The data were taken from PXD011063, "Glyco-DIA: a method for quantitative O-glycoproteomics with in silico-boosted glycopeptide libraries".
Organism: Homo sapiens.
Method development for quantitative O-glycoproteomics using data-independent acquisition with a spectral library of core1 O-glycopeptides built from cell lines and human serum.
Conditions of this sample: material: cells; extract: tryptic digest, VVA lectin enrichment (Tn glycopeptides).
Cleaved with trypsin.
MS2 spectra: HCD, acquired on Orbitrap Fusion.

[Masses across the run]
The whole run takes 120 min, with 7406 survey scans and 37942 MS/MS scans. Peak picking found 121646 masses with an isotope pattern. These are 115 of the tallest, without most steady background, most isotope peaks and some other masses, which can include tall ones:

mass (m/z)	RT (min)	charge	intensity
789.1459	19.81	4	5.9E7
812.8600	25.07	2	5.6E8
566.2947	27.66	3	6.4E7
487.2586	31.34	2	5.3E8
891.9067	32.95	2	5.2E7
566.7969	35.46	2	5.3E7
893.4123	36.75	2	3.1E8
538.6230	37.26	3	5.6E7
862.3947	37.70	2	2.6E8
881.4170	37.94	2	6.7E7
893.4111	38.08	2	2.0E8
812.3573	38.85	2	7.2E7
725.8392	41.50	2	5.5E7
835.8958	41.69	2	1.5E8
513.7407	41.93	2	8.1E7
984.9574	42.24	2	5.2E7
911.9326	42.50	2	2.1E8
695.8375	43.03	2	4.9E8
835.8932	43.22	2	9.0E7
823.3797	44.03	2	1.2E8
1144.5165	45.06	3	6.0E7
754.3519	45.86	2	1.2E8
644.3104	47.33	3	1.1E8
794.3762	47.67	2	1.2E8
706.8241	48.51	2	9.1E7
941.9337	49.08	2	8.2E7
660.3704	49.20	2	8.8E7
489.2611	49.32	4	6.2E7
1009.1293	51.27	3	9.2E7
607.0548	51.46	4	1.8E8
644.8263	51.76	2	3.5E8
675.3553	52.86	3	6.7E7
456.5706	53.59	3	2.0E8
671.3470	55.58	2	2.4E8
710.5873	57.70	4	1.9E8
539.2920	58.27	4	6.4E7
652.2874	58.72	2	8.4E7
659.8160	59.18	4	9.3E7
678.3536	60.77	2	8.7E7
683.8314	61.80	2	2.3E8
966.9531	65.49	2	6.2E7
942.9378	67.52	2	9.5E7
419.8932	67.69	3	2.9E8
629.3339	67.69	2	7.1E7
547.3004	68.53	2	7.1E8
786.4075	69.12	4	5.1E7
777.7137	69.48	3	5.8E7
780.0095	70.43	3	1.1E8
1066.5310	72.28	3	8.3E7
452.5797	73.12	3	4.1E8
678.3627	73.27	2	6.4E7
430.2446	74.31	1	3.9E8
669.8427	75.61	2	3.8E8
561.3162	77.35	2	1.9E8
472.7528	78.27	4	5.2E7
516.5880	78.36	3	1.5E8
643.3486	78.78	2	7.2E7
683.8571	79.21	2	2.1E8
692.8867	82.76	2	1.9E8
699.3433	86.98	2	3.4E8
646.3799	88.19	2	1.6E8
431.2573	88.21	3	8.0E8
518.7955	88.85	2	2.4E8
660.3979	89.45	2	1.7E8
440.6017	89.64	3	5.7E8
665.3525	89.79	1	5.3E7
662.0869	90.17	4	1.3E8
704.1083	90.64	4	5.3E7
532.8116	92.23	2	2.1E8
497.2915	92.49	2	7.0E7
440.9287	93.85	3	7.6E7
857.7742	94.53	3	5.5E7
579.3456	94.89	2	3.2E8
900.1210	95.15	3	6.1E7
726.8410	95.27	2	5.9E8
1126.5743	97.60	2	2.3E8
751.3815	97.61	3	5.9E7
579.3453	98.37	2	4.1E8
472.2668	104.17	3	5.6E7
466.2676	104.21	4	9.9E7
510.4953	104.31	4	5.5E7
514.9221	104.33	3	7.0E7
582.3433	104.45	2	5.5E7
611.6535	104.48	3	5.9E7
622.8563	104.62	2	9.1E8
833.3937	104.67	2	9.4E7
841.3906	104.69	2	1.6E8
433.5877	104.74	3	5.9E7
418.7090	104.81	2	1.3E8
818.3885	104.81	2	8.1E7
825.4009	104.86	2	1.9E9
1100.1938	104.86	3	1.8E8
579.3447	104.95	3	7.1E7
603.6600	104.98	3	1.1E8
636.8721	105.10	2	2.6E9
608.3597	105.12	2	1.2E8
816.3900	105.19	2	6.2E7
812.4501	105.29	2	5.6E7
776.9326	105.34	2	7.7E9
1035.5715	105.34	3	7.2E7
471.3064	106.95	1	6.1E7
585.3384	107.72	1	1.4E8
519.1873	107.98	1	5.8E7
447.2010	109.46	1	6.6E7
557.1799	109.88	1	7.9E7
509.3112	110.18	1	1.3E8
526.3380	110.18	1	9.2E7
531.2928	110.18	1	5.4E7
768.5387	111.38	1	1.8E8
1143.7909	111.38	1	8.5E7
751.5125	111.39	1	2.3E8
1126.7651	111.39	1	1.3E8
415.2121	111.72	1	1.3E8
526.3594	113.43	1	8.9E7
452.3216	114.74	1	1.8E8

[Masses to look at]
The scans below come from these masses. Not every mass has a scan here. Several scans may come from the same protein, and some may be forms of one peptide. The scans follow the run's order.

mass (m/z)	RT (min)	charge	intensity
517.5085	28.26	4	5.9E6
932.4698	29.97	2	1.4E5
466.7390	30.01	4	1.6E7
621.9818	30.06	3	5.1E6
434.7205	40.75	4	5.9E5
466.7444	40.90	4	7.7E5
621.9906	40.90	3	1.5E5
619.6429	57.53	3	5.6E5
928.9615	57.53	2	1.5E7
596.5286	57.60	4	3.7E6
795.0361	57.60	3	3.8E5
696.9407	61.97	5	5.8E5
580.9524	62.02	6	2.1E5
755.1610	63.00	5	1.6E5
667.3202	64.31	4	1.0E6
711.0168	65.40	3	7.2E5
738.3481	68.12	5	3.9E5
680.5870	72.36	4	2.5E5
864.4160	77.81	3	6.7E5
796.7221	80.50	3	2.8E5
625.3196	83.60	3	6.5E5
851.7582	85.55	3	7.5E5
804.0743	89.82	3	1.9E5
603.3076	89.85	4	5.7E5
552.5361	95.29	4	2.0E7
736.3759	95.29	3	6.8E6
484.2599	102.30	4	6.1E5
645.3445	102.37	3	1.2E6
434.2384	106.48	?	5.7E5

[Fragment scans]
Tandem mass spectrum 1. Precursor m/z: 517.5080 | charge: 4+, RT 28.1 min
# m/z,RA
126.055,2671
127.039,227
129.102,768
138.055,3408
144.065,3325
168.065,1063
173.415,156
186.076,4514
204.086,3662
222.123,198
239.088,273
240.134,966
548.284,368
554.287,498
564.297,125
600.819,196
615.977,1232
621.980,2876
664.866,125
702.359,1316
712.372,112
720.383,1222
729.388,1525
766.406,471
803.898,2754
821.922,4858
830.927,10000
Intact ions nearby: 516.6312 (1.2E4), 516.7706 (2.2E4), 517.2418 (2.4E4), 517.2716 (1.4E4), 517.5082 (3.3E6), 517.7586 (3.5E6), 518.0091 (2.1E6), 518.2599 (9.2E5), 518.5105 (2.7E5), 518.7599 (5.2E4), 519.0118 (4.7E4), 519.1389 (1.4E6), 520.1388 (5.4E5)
Peak assignments: nothing assigned
Matches: unassigned

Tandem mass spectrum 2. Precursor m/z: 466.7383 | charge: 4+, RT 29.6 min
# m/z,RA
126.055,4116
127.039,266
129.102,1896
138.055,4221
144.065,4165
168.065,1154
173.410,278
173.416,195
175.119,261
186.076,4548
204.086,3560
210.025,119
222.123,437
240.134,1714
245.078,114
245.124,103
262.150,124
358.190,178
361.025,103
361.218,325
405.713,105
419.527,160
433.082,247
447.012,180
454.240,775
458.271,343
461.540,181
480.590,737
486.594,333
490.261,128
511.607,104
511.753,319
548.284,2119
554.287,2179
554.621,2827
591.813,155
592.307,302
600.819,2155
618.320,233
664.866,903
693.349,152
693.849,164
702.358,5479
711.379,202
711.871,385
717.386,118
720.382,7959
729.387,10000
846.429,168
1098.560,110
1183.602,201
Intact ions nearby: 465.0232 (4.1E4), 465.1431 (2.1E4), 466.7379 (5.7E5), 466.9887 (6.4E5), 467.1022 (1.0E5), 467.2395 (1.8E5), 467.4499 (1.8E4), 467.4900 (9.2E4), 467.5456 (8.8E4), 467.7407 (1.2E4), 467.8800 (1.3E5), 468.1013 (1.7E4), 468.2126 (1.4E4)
Peak assignments:
175.119 y1
262.150 y2
361.218 y3
490.261 y4
618.320 y5
717.386 y6
846.429 y7
600.819 y10^2+
664.866 y11^2+
245.124 y2-NH3
1183.602 y10-NH3
591.813 y10-H2O^2+
592.307 y10-NH3^2+
240.134 b2-H2O
138.055 HexNAc fragment
144.065 HexNAc fragment
168.065 HexNAc-2H2O
186.076 HexNAc-H2O
204.086 HexNAc
486.594 Y0^3+
554.287 Y1^3+
729.387 Y0^2+
711.379 int. PTREVQ
554.621 Y1^3+ isotope
Matches:
#1 EKPTREVQEVSR and O-linked sugar of composition HexNAc2 (+406.159 Da), position not fixed by the fragments (prob. 90%)

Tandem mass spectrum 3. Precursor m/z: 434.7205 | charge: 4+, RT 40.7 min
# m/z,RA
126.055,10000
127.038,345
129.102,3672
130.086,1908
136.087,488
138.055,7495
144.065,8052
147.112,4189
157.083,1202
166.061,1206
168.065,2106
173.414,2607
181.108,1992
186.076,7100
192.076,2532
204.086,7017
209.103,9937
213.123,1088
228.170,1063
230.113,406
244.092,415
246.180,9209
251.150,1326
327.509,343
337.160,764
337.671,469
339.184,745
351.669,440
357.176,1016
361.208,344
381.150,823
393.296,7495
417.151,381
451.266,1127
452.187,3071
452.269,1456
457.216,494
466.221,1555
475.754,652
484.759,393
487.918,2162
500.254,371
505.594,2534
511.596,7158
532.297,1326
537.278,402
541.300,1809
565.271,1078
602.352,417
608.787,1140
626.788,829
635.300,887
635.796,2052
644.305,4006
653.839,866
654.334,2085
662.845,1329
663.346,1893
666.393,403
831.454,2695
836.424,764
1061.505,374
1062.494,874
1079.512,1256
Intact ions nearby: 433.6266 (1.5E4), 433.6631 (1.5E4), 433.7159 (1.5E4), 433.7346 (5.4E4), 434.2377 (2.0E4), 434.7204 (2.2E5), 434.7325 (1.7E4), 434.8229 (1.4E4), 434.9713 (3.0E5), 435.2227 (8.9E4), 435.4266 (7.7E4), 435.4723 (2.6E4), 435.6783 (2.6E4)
Peak assignments:
147.112 y1
246.180 y2
361.208 y3
181.108 y3^2+
602.352 y5
831.454 y7
484.759 y8^2+
541.300 y9^2+
662.845 y11^2+
487.918 y12^3+
209.103 b2
337.160 b3
452.187 b4
565.271 b5
351.669 b6^2+
466.221 b8^2+
644.305 b11^2+
129.102 y1-H2O
130.086 y1-NH3
228.170 y2-H2O
475.754 y8-H2O^2+
532.297 y9-H2O^2+
653.839 y11-H2O^2+
654.334 y11-NH3^2+
457.216 b8-H2O^2+
635.300 b11-H2O^2+
635.796 b11-NH3^2+
537.278 a5
138.055 HexNAc fragment
144.065 HexNAc fragment
168.065 HexNAc-2H2O
186.076 HexNAc-H2O
204.086 HexNAc
511.596 Y0^3+
230.113 int. TQ
244.092 int. QD
251.150 int. IH
357.176 int. QDI
381.150 int. HQD
663.346 y11^2+ isotope
Matches:
#1 AHQDIHT(+203.08)QLQDVK (prob. 90%)

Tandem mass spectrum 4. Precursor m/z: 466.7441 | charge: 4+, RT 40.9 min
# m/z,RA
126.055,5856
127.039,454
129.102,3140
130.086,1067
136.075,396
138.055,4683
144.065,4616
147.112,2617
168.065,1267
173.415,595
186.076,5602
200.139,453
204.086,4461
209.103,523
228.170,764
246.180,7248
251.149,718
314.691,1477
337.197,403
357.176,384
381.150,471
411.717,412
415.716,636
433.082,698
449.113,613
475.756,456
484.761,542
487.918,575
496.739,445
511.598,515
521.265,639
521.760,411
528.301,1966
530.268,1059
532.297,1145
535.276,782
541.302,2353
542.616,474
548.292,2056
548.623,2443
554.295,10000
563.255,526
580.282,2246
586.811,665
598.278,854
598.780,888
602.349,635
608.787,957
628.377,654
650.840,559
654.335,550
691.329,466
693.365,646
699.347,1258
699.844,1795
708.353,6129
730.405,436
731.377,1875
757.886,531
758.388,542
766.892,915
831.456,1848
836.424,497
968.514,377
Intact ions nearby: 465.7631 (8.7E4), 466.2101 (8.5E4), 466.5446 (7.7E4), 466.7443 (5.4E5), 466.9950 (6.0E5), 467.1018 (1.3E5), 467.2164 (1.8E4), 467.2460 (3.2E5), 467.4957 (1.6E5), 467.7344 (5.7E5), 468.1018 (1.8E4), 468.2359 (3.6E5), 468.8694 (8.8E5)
Peak assignments:
147.112 y1
246.180 y2
602.349 y5
730.405 y6
831.456 y7
968.514 y8
484.761 y8^2+
541.302 y9^2+
731.377 y12^2+
487.918 y12^3+
766.892 y13^2+
511.598 y13^3+
200.139 b2
337.197 b3
580.282 b5
693.365 b6
415.716 b7^2+
530.268 b9^2+
586.811 b10^2+
650.840 b11^2+
708.353 b12^2+
757.886 b13^2+
129.102 y1-H2O
130.086 y1-NH3
228.170 y2-H2O
475.756 y8-H2O^2+
532.297 y9-H2O^2+
654.335 y11-NH3^2+
563.255 b5-NH3
521.265 b9-H2O^2+
521.760 b9-NH3^2+
699.347 b12-H2O^2+
699.844 b12-NH3^2+
138.055 HexNAc fragment
144.065 HexNAc fragment
168.065 HexNAc-2H2O
186.076 HexNAc-H2O
204.086 HexNAc
554.295 Y0^3+
209.103 int. AH
251.149 int. IH
357.176 int. QDI
381.150 int. HQD
758.388 b13^2+ isotope
Matches:
#1 KAHQDIHT(+203.08)QLQDVK (prob. 90%)

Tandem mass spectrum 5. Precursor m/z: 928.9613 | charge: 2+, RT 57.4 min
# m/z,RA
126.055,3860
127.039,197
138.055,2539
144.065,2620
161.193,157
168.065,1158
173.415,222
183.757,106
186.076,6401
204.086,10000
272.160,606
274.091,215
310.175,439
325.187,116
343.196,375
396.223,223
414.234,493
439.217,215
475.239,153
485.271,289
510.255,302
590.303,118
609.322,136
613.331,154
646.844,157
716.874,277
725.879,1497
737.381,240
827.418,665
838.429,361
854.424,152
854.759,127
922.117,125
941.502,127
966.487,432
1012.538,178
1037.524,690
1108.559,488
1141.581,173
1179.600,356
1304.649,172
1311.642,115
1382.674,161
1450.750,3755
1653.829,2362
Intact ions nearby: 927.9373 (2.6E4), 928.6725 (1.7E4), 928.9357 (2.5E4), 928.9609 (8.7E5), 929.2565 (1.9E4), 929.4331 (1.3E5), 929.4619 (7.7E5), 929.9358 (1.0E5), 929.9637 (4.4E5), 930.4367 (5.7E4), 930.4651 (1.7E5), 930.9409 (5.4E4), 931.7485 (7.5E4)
Peak assignments:
310.175 y2
439.217 y3
510.255 y4
609.322 y5
737.381 y6
838.429 y7
966.487 y8
1037.524 y9
1108.559 y10
1179.600 y11
590.303 y11^2+
646.844 y12^2+
272.160 b3
343.196 b4
414.234 b5
485.271 b6
613.331 b7
941.502 b10
1012.538 b11
1141.581 b12
1304.649 b13
325.187 b4-H2O
396.223 b5-H2O
138.055 HexNAc fragment
144.065 HexNAc fragment
168.065 HexNAc-2H2O
186.076 HexNAc-H2O
204.086 HexNAc
725.879 Y0^2+
827.418 Y1^2+
1450.750 Y0
1653.829 Y1
Matches:
#1 SALAAAQTQVAEYK + O-linked sugar of composition HexNAc2 (+406.159 Da) (site open) (prob. 90%)

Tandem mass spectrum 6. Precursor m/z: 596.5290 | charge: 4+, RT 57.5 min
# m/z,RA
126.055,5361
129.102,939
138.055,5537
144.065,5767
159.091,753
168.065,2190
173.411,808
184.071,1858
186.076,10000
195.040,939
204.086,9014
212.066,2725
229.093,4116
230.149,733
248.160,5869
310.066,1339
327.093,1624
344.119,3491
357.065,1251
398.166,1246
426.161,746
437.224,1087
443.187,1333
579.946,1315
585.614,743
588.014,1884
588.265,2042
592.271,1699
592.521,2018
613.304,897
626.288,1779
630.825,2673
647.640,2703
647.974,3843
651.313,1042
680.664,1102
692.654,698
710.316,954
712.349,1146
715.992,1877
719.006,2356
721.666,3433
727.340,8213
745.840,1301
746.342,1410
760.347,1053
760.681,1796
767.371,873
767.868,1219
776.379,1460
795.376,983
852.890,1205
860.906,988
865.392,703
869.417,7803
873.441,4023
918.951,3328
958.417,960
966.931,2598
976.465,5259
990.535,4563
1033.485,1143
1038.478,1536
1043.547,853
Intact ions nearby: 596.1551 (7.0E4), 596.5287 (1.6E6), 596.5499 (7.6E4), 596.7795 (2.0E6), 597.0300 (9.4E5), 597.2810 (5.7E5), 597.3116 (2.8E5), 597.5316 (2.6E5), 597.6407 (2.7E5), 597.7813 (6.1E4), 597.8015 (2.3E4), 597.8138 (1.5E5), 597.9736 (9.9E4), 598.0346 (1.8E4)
Peak assignments:
248.160 y2
873.441 y8
437.224 y8^2+
1043.547 y10
712.349 y13^2+
869.417 y15^2+
579.946 y15^3+
918.951 y16^2+
976.465 y17^2+
651.313 y17^3+
1033.485 y18^2+
229.093 b2
344.119 b3
443.187 b4
966.931 b17^2+
129.102 y1-H2O
230.149 y2-H2O
767.371 y14-H2O^2+
767.868 y14-NH3^2+
860.906 y15-NH3^2+
212.066 b2-NH3
327.093 b3-NH3
426.161 b4-NH3
958.417 b17-NH3^2+
138.055 HexNAc fragment
144.065 HexNAc fragment
168.065 HexNAc-2H2O
186.076 HexNAc-H2O
204.086 HexNAc
727.340 Y0^3+
626.288 int. PGRAED
159.091 immonium W
Matches:
#1 NNDVWQNHEAVPGRAEDT(+203.08)K (prob. 90%)

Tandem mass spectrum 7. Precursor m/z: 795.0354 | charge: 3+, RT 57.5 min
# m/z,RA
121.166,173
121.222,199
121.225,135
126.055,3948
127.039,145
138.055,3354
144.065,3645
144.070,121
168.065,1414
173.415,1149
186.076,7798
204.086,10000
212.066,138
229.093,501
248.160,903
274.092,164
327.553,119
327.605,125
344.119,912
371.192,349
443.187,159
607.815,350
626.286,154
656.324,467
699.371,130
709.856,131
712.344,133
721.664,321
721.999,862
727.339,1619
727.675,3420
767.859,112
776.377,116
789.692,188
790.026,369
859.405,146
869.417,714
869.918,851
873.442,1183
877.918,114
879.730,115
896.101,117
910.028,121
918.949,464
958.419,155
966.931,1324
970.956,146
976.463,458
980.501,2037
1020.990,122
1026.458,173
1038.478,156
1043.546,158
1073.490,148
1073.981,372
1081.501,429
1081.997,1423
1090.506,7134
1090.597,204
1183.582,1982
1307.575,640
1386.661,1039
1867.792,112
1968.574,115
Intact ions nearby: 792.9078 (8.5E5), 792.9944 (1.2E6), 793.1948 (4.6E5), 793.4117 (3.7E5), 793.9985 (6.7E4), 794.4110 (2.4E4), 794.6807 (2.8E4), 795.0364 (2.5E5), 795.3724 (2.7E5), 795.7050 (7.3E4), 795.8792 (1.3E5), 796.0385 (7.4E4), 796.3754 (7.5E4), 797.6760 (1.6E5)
Peak assignments:
248.160 y2
873.442 y8
1043.546 y10
712.344 y13^2+
869.417 y15^2+
918.949 y16^2+
976.463 y17^2+
229.093 b2
344.119 b3
443.187 b4
1307.575 b11
966.931 b17^2+
767.859 y14-NH3^2+
212.066 b2-NH3
958.419 b17-NH3^2+
138.055 HexNAc fragment
144.065 HexNAc fragment
168.065 HexNAc-2H2O
186.076 HexNAc-H2O
204.086 HexNAc
727.339 Y0^3+
1090.506 Y0^2+
626.286 int. PGRAED
727.675 Y0^3+ isotope
869.918 y15^2+ isotope
Matches:
#1 NNDVWQNHEAVPGRAEDT(+203.08)K (prob. 90%)

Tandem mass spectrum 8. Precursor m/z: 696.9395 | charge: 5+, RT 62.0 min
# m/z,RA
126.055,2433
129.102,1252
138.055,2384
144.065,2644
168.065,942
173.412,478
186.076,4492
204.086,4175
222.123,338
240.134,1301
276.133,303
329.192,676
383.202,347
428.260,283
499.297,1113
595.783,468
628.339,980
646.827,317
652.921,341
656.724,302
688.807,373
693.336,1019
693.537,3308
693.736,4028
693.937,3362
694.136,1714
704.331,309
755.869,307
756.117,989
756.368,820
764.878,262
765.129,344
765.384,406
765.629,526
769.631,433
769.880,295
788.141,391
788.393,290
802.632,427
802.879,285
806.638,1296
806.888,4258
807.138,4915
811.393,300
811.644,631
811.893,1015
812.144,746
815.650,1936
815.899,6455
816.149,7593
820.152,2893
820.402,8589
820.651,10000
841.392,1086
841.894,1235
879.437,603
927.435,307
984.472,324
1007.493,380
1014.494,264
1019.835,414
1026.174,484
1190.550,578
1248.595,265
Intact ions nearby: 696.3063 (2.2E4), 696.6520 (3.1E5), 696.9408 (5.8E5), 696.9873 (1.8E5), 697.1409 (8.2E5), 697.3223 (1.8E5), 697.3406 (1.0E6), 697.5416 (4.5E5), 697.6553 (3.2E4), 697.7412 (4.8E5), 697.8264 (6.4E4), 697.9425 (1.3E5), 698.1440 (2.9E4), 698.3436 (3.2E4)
Peak assignments: nothing assigned
Matches: unidentified

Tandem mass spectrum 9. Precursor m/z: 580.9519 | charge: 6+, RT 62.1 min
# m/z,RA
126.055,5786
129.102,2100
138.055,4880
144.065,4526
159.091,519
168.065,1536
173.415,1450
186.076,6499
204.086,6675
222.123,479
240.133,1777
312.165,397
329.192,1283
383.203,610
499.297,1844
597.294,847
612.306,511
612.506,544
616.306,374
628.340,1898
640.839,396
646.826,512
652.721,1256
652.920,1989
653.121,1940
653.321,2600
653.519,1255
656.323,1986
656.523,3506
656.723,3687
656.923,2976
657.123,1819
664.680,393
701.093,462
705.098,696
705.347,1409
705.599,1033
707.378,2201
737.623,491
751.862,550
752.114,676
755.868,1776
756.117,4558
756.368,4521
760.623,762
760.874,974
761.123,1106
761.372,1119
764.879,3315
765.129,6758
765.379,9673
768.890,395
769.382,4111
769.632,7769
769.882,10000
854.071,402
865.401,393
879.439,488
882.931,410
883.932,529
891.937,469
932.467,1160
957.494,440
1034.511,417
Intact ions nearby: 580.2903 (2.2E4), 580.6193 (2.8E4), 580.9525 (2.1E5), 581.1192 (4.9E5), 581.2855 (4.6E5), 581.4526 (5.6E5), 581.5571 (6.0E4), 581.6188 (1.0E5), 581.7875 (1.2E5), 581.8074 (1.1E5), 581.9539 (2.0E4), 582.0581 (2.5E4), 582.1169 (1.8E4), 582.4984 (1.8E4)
Peak assignments: nothing assigned
Matches: unassigned

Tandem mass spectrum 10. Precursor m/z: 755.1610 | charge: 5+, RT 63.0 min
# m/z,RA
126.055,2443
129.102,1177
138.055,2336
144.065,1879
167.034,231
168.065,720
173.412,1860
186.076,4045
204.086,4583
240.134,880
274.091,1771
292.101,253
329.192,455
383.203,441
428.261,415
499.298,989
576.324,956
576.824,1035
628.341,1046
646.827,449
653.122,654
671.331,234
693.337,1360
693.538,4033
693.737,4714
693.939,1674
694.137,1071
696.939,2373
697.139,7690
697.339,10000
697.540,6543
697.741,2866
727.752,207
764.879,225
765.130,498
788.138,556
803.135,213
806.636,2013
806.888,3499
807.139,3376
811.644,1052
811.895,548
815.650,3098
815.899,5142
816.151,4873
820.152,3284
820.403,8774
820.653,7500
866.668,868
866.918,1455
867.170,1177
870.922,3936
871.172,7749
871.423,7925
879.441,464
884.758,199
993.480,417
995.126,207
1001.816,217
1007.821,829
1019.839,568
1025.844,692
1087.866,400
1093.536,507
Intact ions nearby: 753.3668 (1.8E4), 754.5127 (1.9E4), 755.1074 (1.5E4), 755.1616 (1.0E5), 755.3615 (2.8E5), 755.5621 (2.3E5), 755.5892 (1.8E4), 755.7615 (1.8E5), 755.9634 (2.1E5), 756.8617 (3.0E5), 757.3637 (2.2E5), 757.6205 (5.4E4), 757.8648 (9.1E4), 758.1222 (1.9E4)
Peak assignments: nothing assigned
Matches: no reliable match

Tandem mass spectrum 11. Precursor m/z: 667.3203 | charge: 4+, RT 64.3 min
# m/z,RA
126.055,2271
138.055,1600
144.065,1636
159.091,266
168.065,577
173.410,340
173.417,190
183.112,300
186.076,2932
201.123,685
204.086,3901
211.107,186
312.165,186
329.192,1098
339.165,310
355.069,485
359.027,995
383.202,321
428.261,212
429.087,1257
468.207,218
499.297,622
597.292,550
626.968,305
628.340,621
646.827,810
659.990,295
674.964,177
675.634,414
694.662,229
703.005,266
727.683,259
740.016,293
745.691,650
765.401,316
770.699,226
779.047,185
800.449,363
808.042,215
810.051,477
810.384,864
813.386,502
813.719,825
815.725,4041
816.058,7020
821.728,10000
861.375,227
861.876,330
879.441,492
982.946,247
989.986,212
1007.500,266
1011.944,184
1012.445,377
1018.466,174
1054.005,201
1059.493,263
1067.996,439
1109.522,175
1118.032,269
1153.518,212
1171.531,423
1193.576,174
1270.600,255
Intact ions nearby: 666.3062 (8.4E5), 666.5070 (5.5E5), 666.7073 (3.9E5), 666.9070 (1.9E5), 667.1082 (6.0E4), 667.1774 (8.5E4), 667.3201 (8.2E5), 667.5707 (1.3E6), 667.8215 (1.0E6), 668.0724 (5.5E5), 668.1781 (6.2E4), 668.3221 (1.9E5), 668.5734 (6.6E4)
Peak assignments:
329.192 y3
428.261 y4
499.297 y5
628.340 y6
765.401 y7
383.202 y7^2+
879.441 y8
1007.500 y9
1193.576 y10
597.292 y10^2+
646.827 y11^2+
626.968 y16^3+
659.990 y17^3+
1054.005 y18^2+
703.005 y18^3+
1118.032 y19^2+
745.691 y19^3+
1171.531 b10
1270.600 b11
982.946 b16^2+
1018.466 b17^2+
1067.996 b18^2+
312.165 y3-NH3
1109.522 y19-NH3^2+
211.107 b2-H2O
339.165 b3-H2O
468.207 b4-H2O
1153.518 b10-H2O
201.123 a2
138.055 HexNAc fragment
144.065 HexNAc fragment
168.065 HexNAc-2H2O
186.076 HexNAc-H2O
204.086 HexNAc
821.728 Y0^3+
159.091 immonium W
Matches:
#1 EVQEVS(+203.08)RNNDVWQNHEAVPGR (prob. 90%)

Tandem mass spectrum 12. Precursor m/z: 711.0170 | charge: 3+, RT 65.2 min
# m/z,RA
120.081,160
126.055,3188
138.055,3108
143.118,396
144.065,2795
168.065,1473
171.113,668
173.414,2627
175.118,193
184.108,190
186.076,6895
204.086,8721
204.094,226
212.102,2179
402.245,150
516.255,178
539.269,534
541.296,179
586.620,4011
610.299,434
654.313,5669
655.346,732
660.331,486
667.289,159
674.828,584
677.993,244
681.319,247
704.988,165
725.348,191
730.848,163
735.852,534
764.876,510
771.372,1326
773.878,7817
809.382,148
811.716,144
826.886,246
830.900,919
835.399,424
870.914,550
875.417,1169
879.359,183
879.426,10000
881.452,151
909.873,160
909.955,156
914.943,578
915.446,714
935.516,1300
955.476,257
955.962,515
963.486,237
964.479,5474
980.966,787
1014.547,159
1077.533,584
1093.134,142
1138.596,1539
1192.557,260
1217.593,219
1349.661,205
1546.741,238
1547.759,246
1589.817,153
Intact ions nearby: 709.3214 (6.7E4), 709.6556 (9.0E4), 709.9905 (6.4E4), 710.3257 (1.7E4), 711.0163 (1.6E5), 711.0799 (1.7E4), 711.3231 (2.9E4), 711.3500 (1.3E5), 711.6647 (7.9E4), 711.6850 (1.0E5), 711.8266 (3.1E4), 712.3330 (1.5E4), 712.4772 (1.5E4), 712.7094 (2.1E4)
Peak assignments:
175.118 y1
402.245 y3
660.331 y5
1077.533 y9
539.269 y9^2+
1192.557 y10
674.828 y12^2+
725.348 y13^2+
1546.741 y14
773.878 y14^2+
830.900 y15^2+
879.426 y16^2+
586.620 y16^3+
914.943 y17^2+
610.299 y17^3+
171.113 b2
764.876 y14-H2O^2+
870.914 y16-NH3^2+
143.118 a2
138.055 HexNAc fragment
144.065 HexNAc fragment
168.065 HexNAc-2H2O
186.076 HexNAc-H2O
204.086 HexNAc
964.479 Y0^2+
184.108 int. PN-CO
212.102 int. PN
915.446 y17^2+ isotope
Matches:
#1 VAPNPTGVDSAMKEEVQR plus O-linked sugar of composition HexNAc1 (+203.079 Da), site not determined (prob. 90%)

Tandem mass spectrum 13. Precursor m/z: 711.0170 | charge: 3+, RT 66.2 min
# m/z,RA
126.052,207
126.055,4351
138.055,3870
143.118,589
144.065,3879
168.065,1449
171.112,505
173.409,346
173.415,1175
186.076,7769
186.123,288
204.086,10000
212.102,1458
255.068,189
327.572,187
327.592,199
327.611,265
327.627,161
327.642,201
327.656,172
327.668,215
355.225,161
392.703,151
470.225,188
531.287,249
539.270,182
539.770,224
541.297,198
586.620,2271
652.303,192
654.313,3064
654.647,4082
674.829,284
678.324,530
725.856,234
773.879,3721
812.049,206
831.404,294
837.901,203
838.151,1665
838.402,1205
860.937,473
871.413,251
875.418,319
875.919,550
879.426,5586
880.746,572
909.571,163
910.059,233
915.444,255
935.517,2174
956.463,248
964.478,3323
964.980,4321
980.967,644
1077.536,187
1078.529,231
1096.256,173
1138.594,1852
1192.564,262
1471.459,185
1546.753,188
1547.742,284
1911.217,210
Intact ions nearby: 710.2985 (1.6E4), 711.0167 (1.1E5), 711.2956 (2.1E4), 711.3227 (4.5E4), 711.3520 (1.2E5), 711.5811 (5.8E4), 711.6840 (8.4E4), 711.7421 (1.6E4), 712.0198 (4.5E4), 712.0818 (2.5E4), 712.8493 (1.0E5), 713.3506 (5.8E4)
Peak assignments: nothing assigned
Matches: no reliable match

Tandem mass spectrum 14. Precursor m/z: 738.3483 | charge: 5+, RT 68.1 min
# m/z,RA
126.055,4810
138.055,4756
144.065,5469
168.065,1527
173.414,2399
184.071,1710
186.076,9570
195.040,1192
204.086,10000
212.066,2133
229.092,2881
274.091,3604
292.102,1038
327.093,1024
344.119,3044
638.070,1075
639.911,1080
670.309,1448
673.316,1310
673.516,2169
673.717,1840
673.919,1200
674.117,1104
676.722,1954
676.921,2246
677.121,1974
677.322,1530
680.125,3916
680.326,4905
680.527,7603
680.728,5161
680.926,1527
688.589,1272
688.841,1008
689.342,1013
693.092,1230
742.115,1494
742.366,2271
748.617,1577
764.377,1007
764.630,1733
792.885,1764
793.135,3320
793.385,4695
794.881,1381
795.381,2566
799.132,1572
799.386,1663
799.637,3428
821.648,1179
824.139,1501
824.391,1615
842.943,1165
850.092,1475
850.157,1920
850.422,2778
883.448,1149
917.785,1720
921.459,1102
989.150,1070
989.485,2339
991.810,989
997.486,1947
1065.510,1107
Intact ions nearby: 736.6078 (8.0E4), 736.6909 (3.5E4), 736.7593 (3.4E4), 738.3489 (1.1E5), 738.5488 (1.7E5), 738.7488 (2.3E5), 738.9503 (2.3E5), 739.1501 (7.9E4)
Peak assignments: nothing assigned
Matches: no confident match

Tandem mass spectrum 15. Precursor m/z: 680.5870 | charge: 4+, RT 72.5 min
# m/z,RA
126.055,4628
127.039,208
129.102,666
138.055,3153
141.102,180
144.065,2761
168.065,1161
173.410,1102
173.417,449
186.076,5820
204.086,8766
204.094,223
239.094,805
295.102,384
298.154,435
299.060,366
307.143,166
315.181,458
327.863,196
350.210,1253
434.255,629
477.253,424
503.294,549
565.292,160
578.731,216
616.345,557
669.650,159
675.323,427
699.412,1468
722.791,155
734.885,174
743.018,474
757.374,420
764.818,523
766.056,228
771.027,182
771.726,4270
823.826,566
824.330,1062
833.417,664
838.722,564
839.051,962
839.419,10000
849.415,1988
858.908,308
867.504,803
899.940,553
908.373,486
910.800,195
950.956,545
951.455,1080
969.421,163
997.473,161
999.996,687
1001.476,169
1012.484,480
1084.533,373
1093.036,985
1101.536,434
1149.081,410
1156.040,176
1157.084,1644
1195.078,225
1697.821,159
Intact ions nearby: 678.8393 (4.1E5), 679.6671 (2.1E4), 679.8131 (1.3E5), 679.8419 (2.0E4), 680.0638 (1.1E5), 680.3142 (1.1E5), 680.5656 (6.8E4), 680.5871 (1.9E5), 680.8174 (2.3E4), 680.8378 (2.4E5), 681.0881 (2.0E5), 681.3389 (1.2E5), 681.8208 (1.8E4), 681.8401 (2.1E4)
Peak assignments: nothing assigned
Matches: no confident match

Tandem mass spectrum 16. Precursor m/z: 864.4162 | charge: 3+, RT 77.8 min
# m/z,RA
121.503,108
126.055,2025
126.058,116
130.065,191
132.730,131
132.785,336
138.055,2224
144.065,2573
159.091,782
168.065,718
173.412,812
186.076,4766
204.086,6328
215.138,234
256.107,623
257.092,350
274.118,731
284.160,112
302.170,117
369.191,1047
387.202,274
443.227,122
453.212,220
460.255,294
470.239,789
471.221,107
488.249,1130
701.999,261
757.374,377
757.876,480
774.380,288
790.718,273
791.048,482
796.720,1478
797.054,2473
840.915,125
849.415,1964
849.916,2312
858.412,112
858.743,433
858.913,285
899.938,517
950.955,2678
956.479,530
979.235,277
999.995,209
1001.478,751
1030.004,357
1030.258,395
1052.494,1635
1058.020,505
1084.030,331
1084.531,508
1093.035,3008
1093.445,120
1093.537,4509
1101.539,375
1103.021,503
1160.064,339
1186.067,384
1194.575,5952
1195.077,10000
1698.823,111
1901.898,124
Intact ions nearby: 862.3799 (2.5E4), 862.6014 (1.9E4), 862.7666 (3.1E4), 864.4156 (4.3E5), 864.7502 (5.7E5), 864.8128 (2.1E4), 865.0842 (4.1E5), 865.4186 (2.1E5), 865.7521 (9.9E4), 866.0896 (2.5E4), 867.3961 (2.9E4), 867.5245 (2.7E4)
Peak assignments: nothing assigned
Matches: no peptide assigned

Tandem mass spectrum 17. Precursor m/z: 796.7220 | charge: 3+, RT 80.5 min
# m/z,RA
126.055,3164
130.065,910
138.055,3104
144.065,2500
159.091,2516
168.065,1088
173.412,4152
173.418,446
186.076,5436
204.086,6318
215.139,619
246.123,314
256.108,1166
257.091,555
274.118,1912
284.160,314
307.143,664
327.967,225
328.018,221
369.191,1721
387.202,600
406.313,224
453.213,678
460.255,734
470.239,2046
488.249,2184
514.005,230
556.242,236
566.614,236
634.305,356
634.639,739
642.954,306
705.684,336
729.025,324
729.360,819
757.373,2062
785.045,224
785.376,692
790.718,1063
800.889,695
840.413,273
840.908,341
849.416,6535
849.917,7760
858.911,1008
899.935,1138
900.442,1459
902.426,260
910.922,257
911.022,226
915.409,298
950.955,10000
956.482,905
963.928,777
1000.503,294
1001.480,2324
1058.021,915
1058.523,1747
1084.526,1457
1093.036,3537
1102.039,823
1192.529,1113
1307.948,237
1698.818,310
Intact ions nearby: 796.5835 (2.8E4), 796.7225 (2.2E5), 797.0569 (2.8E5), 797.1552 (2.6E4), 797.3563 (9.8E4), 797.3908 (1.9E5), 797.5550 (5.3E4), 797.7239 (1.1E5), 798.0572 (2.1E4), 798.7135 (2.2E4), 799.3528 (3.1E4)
Peak assignments: nothing assigned
Matches: no confident match

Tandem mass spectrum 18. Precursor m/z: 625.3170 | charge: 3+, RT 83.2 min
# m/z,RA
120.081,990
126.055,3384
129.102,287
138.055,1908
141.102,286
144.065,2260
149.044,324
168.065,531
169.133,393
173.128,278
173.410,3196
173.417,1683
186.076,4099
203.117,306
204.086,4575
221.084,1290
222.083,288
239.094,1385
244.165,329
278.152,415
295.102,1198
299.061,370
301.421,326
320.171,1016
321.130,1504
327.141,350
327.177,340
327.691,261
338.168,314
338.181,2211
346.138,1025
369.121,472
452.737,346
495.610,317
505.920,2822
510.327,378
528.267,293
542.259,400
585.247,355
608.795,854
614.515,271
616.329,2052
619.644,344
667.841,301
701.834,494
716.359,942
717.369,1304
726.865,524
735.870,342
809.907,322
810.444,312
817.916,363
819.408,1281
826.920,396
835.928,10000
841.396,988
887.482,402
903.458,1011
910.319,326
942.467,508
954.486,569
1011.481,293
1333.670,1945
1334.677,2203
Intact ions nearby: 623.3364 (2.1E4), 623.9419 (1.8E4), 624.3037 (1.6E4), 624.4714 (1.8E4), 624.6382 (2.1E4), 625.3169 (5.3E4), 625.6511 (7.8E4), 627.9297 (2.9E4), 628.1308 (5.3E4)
Peak assignments:
244.165 y2
616.329 y6
717.369 y7
887.482 y9
1333.670 y12
735.870 y13^2+
338.181 b3
841.396 b7
954.486 b8
528.267 b9^2+
129.102 y1-H2O
726.865 y13-H2O^2+
320.171 b3-H2O
173.128 a2
138.055 HexNAc fragment
144.065 HexNAc fragment
168.065 HexNAc-2H2O
186.076 HexNAc-H2O
204.086 HexNAc
835.928 Y0^2+
1334.677 y12 isotope
Matches:
#1 SLHPWYGITPTSSPK plus O-linked sugar of composition HexNAc1 (+203.079 Da), site not determined (prob. 90%)

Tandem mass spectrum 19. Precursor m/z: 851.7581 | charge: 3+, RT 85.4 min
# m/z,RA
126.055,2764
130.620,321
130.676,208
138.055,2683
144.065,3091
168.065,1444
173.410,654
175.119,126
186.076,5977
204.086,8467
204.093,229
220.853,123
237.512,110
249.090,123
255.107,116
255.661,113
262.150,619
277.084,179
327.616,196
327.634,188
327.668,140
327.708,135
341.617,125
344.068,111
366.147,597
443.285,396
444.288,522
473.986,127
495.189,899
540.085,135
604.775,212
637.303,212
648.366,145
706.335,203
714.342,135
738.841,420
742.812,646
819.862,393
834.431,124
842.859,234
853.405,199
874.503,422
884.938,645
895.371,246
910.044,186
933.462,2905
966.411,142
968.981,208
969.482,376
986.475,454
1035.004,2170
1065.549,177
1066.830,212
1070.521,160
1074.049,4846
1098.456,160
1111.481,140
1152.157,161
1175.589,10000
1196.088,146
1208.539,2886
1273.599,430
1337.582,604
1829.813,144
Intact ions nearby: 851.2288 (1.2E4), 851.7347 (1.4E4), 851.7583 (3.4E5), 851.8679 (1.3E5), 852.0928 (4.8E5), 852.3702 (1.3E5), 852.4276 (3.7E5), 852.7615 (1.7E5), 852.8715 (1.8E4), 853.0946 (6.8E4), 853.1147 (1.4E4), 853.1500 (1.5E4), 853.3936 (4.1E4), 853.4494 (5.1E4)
Peak assignments: nothing assigned
Matches: unidentified

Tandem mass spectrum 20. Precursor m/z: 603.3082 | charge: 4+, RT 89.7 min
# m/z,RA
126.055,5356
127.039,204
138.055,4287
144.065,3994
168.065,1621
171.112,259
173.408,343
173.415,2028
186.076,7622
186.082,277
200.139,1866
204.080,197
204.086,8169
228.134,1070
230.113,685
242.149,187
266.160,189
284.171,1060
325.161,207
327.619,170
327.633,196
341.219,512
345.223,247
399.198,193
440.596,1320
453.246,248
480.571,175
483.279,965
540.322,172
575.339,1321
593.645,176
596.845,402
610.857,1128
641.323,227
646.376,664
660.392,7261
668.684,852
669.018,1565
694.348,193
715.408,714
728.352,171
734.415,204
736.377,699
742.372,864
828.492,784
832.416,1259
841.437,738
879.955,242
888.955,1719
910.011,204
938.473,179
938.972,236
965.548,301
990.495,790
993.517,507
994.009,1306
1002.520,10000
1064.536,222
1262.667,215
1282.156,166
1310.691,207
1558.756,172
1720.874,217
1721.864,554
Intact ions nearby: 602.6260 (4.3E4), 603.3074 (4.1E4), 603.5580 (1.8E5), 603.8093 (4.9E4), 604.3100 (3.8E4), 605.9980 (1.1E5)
Peak assignments:
284.171 y2
399.198 y3
641.323 y5
742.372 y6
841.437 y7
1310.691 y11
832.416 y14^2+
888.955 y15^2+
228.134 b2
341.219 b3
694.348 b6
1064.536 b9
1262.667 b11
1720.874 b15
266.160 y2-H2O
879.955 y15-H2O^2+
200.139 a2
138.055 HexNAc fragment
144.065 HexNAc fragment
168.065 HexNAc-2H2O
186.076 HexNAc-H2O
204.086 HexNAc
668.684 Y0^3+
736.377 Y1^3+
1002.520 Y0^2+
242.149 int. QL
669.018 Y0^3+ isotope
Matches:
#1 NLLSEHEQLVVTLEDHK plus O-linked sugar of composition HexNAc2 (+406.159 Da), site not determined (prob. 90%)

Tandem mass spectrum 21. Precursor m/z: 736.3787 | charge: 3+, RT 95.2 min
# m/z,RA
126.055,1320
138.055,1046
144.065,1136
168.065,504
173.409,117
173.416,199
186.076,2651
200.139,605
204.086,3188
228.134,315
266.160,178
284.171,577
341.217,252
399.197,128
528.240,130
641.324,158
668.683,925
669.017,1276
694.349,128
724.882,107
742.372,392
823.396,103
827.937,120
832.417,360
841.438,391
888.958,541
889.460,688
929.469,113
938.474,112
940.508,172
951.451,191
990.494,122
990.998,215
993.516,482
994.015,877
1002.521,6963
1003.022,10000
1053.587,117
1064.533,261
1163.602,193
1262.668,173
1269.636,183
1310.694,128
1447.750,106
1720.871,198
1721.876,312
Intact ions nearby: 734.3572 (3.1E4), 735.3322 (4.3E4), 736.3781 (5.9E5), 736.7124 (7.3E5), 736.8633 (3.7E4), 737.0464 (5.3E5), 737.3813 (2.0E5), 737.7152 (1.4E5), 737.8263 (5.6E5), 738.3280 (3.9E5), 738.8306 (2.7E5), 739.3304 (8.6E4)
Peak assignments:
284.171 y2
399.197 y3
528.240 y4
641.324 y5
742.372 y6
841.438 y7
940.508 y8
1053.587 y9
1310.694 y11
1447.750 y12
832.417 y14^2+
888.958 y15^2+
228.134 b2
341.217 b3
694.349 b6
823.396 b7
951.451 b8
1064.533 b9
1163.602 b10
1262.668 b11
1720.871 b15
929.469 b16^2+
266.160 y2-H2O
200.139 a2
138.055 HexNAc fragment
144.065 HexNAc fragment
168.065 HexNAc-2H2O
186.076 HexNAc-H2O
204.086 HexNAc
668.683 Y0^3+
1002.521 Y0^2+
669.017 Y0^3+ isotope
889.460 y15^2+ isotope
1003.022 Y0^2+ isotope
1721.876 b15 isotope
Matches:
#1 NLLSEHEQLVVTLEDHK + O-linked sugar of composition HexNAc1 (+203.079 Da) (site open) (prob. 90%)

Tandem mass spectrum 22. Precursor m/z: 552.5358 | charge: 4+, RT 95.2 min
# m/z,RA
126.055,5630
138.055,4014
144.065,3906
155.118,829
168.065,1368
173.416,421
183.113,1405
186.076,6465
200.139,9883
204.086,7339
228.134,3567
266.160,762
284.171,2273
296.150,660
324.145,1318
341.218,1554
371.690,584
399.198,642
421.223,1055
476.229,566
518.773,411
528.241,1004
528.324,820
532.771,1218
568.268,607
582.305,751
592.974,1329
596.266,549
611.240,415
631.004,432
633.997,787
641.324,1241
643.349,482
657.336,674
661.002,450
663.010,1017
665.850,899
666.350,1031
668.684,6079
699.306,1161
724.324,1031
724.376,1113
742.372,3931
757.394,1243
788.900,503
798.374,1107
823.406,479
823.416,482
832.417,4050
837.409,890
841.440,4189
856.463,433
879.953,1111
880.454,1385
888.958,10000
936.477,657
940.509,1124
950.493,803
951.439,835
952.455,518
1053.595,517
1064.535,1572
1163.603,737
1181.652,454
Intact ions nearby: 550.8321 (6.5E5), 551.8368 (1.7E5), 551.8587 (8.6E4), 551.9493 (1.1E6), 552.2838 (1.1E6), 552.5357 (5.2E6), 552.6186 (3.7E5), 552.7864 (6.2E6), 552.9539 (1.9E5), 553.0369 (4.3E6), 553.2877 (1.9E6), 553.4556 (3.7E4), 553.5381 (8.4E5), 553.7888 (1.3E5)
Peak assignments:
284.171 y2
399.198 y3
528.241 y4
641.324 y5
742.372 y6
371.690 y6^2+
841.440 y7
421.223 y7^2+
940.509 y8
1053.595 y9
1181.652 y10
724.376 y12^2+
788.900 y13^2+
832.417 y14^2+
888.958 y15^2+
592.974 y15^3+
228.134 b2
341.218 b3
476.229 b8^2+
1064.535 b9
532.771 b9^2+
1163.603 b10
582.305 b10^2+
266.160 y2-H2O
879.953 y15-H2O^2+
200.139 a2
138.055 HexNAc fragment
144.065 HexNAc fragment
168.065 HexNAc-2H2O
186.076 HexNAc-H2O
204.086 HexNAc
668.684 Y0^3+
880.454 y15-H2O^2+ isotope
Matches:
#1 NLLSEHEQLVVTLEDHK with O-linked sugar of composition HexNAc1 (+203.079 Da); the site is not settled (prob. 90%)

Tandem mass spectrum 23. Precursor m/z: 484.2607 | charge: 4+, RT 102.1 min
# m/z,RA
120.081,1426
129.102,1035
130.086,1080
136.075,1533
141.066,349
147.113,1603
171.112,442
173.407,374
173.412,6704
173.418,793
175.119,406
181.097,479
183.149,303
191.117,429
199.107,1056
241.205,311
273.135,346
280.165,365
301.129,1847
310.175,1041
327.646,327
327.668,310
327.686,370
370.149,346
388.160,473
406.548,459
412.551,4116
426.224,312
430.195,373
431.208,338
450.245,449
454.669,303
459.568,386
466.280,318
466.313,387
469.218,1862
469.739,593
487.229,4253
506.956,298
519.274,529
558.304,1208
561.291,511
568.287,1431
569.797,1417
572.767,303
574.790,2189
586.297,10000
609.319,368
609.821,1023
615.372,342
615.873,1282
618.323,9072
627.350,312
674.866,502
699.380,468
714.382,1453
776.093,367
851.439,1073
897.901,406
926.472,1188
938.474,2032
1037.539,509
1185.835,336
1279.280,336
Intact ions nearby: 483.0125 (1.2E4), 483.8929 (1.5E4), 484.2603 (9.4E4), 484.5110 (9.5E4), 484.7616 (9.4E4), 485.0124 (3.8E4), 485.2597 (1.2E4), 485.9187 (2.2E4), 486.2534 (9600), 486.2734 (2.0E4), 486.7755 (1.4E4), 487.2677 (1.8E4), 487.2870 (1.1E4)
Peak assignments:
147.113 y1
310.175 y2
627.350 y5
714.382 y6
851.439 y7
426.224 y7^2+
938.474 y8
469.739 y8^2+
1037.539 y9
519.274 y9^2+
569.797 y10^2+
618.323 y11^2+
412.551 y11^3+
674.866 y12^2+
450.245 y12^3+
301.129 b2
388.160 b3
487.229 b4
586.297 b5
699.380 b6
129.102 y1-H2O
130.086 y1-NH3
609.319 y11-H2O^2+
370.149 b3-H2O
469.218 b4-H2O
568.287 b5-H2O
273.135 a2
558.304 a5
171.112 int. PT-CO
181.097 int. PT-H2O
199.107 int. PT
120.081 immonium F
136.075 immonium Y
Matches:
#1 HYSVVLPTVSHSGFLYK (prob. 99%)

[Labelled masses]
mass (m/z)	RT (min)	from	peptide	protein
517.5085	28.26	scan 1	not assigned	-
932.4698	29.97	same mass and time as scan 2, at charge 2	EKPTREVQEVSR with O-linked sugar of composition HexNAc2 (+406.159 Da); the site is not settled	GOLIM4
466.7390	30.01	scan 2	EKPTREVQEVSR with O-linked sugar of composition HexNAc2 (+406.159 Da); the site is not settled	GOLIM4
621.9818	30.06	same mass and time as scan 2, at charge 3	EKPTREVQEVSR and O-linked sugar of composition HexNAc2 (+406.159 Da), position not fixed by the fragments	GOLIM4
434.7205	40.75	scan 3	AHQDIHT(+203.08)QLQDVK	GOLIM4
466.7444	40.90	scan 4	KAHQDIHT(+203.08)QLQDVK	GOLIM4
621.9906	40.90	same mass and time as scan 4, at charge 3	KAHQDIHT(+203.08)QLQDVK	GOLIM4
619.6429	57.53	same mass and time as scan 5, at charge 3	SALAAAQTQVAEYK, carrying O-linked sugar of composition HexNAc2 (+406.159 Da) at an undetermined site	GOLIM4
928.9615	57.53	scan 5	SALAAAQTQVAEYK + O-linked sugar of composition HexNAc2 (+406.159 Da) (site open)	GOLIM4
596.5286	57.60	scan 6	NNDVWQNHEAVPGRAEDT(+203.08)K	GOLIM4
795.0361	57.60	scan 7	NNDVWQNHEAVPGRAEDT(+203.08)K	GOLIM4
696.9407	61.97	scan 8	not assigned	-
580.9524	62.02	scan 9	not assigned	-
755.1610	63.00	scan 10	not assigned	-
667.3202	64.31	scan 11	EVQEVS(+203.08)RNNDVWQNHEAVPGR	GOLIM4
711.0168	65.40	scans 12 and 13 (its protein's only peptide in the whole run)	VAPNPTGVDSAMKEEVQR plus O-linked sugar of composition HexNAc1 (+203.079 Da), site not determined	EGFL7 (rests on one peptide)
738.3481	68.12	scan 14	not assigned	-
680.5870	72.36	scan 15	not assigned	-
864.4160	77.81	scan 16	not assigned	-
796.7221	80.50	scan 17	not assigned	-
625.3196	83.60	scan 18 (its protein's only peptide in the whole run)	SLHPWYGITPTSSPK with O-linked sugar of composition HexNAc1 (+203.079 Da) (unlocalised)	MICALL1 (rests on one peptide)
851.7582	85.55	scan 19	not assigned	-
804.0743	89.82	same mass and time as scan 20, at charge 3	NLLSEHEQLVVTLEDHK with O-linked sugar of composition HexNAc2 (+406.159 Da) (unlocalised)	GOLIM4
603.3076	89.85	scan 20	NLLSEHEQLVVTLEDHK and O-linked sugar of composition HexNAc2 (+406.159 Da), position not fixed by the fragments	GOLIM4
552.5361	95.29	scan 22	NLLSEHEQLVVTLEDHK with O-linked sugar of composition HexNAc1 (+203.079 Da) (unlocalised)	GOLIM4
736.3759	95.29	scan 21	NLLSEHEQLVVTLEDHK with O-linked sugar of composition HexNAc1 (+203.079 Da); the site is not settled	GOLIM4
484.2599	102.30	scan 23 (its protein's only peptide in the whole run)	HYSVVLPTVSHSGFLYK	ARAP1 (rests on one peptide)
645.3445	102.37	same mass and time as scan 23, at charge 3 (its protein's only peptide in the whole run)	HYSVVLPTVSHSGFLYK	ARAP1 (rests on one peptide)
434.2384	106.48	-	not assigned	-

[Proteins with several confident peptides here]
- Scans 2, 3, 4, 5, 6, 7, 11, 20, 21 and 22: 7 peptides of Golgi integral membrane protein 4 (GOLIM4, O00461). These scans cover residues 187-200, 205-235 and 273-303 of its 696 residues.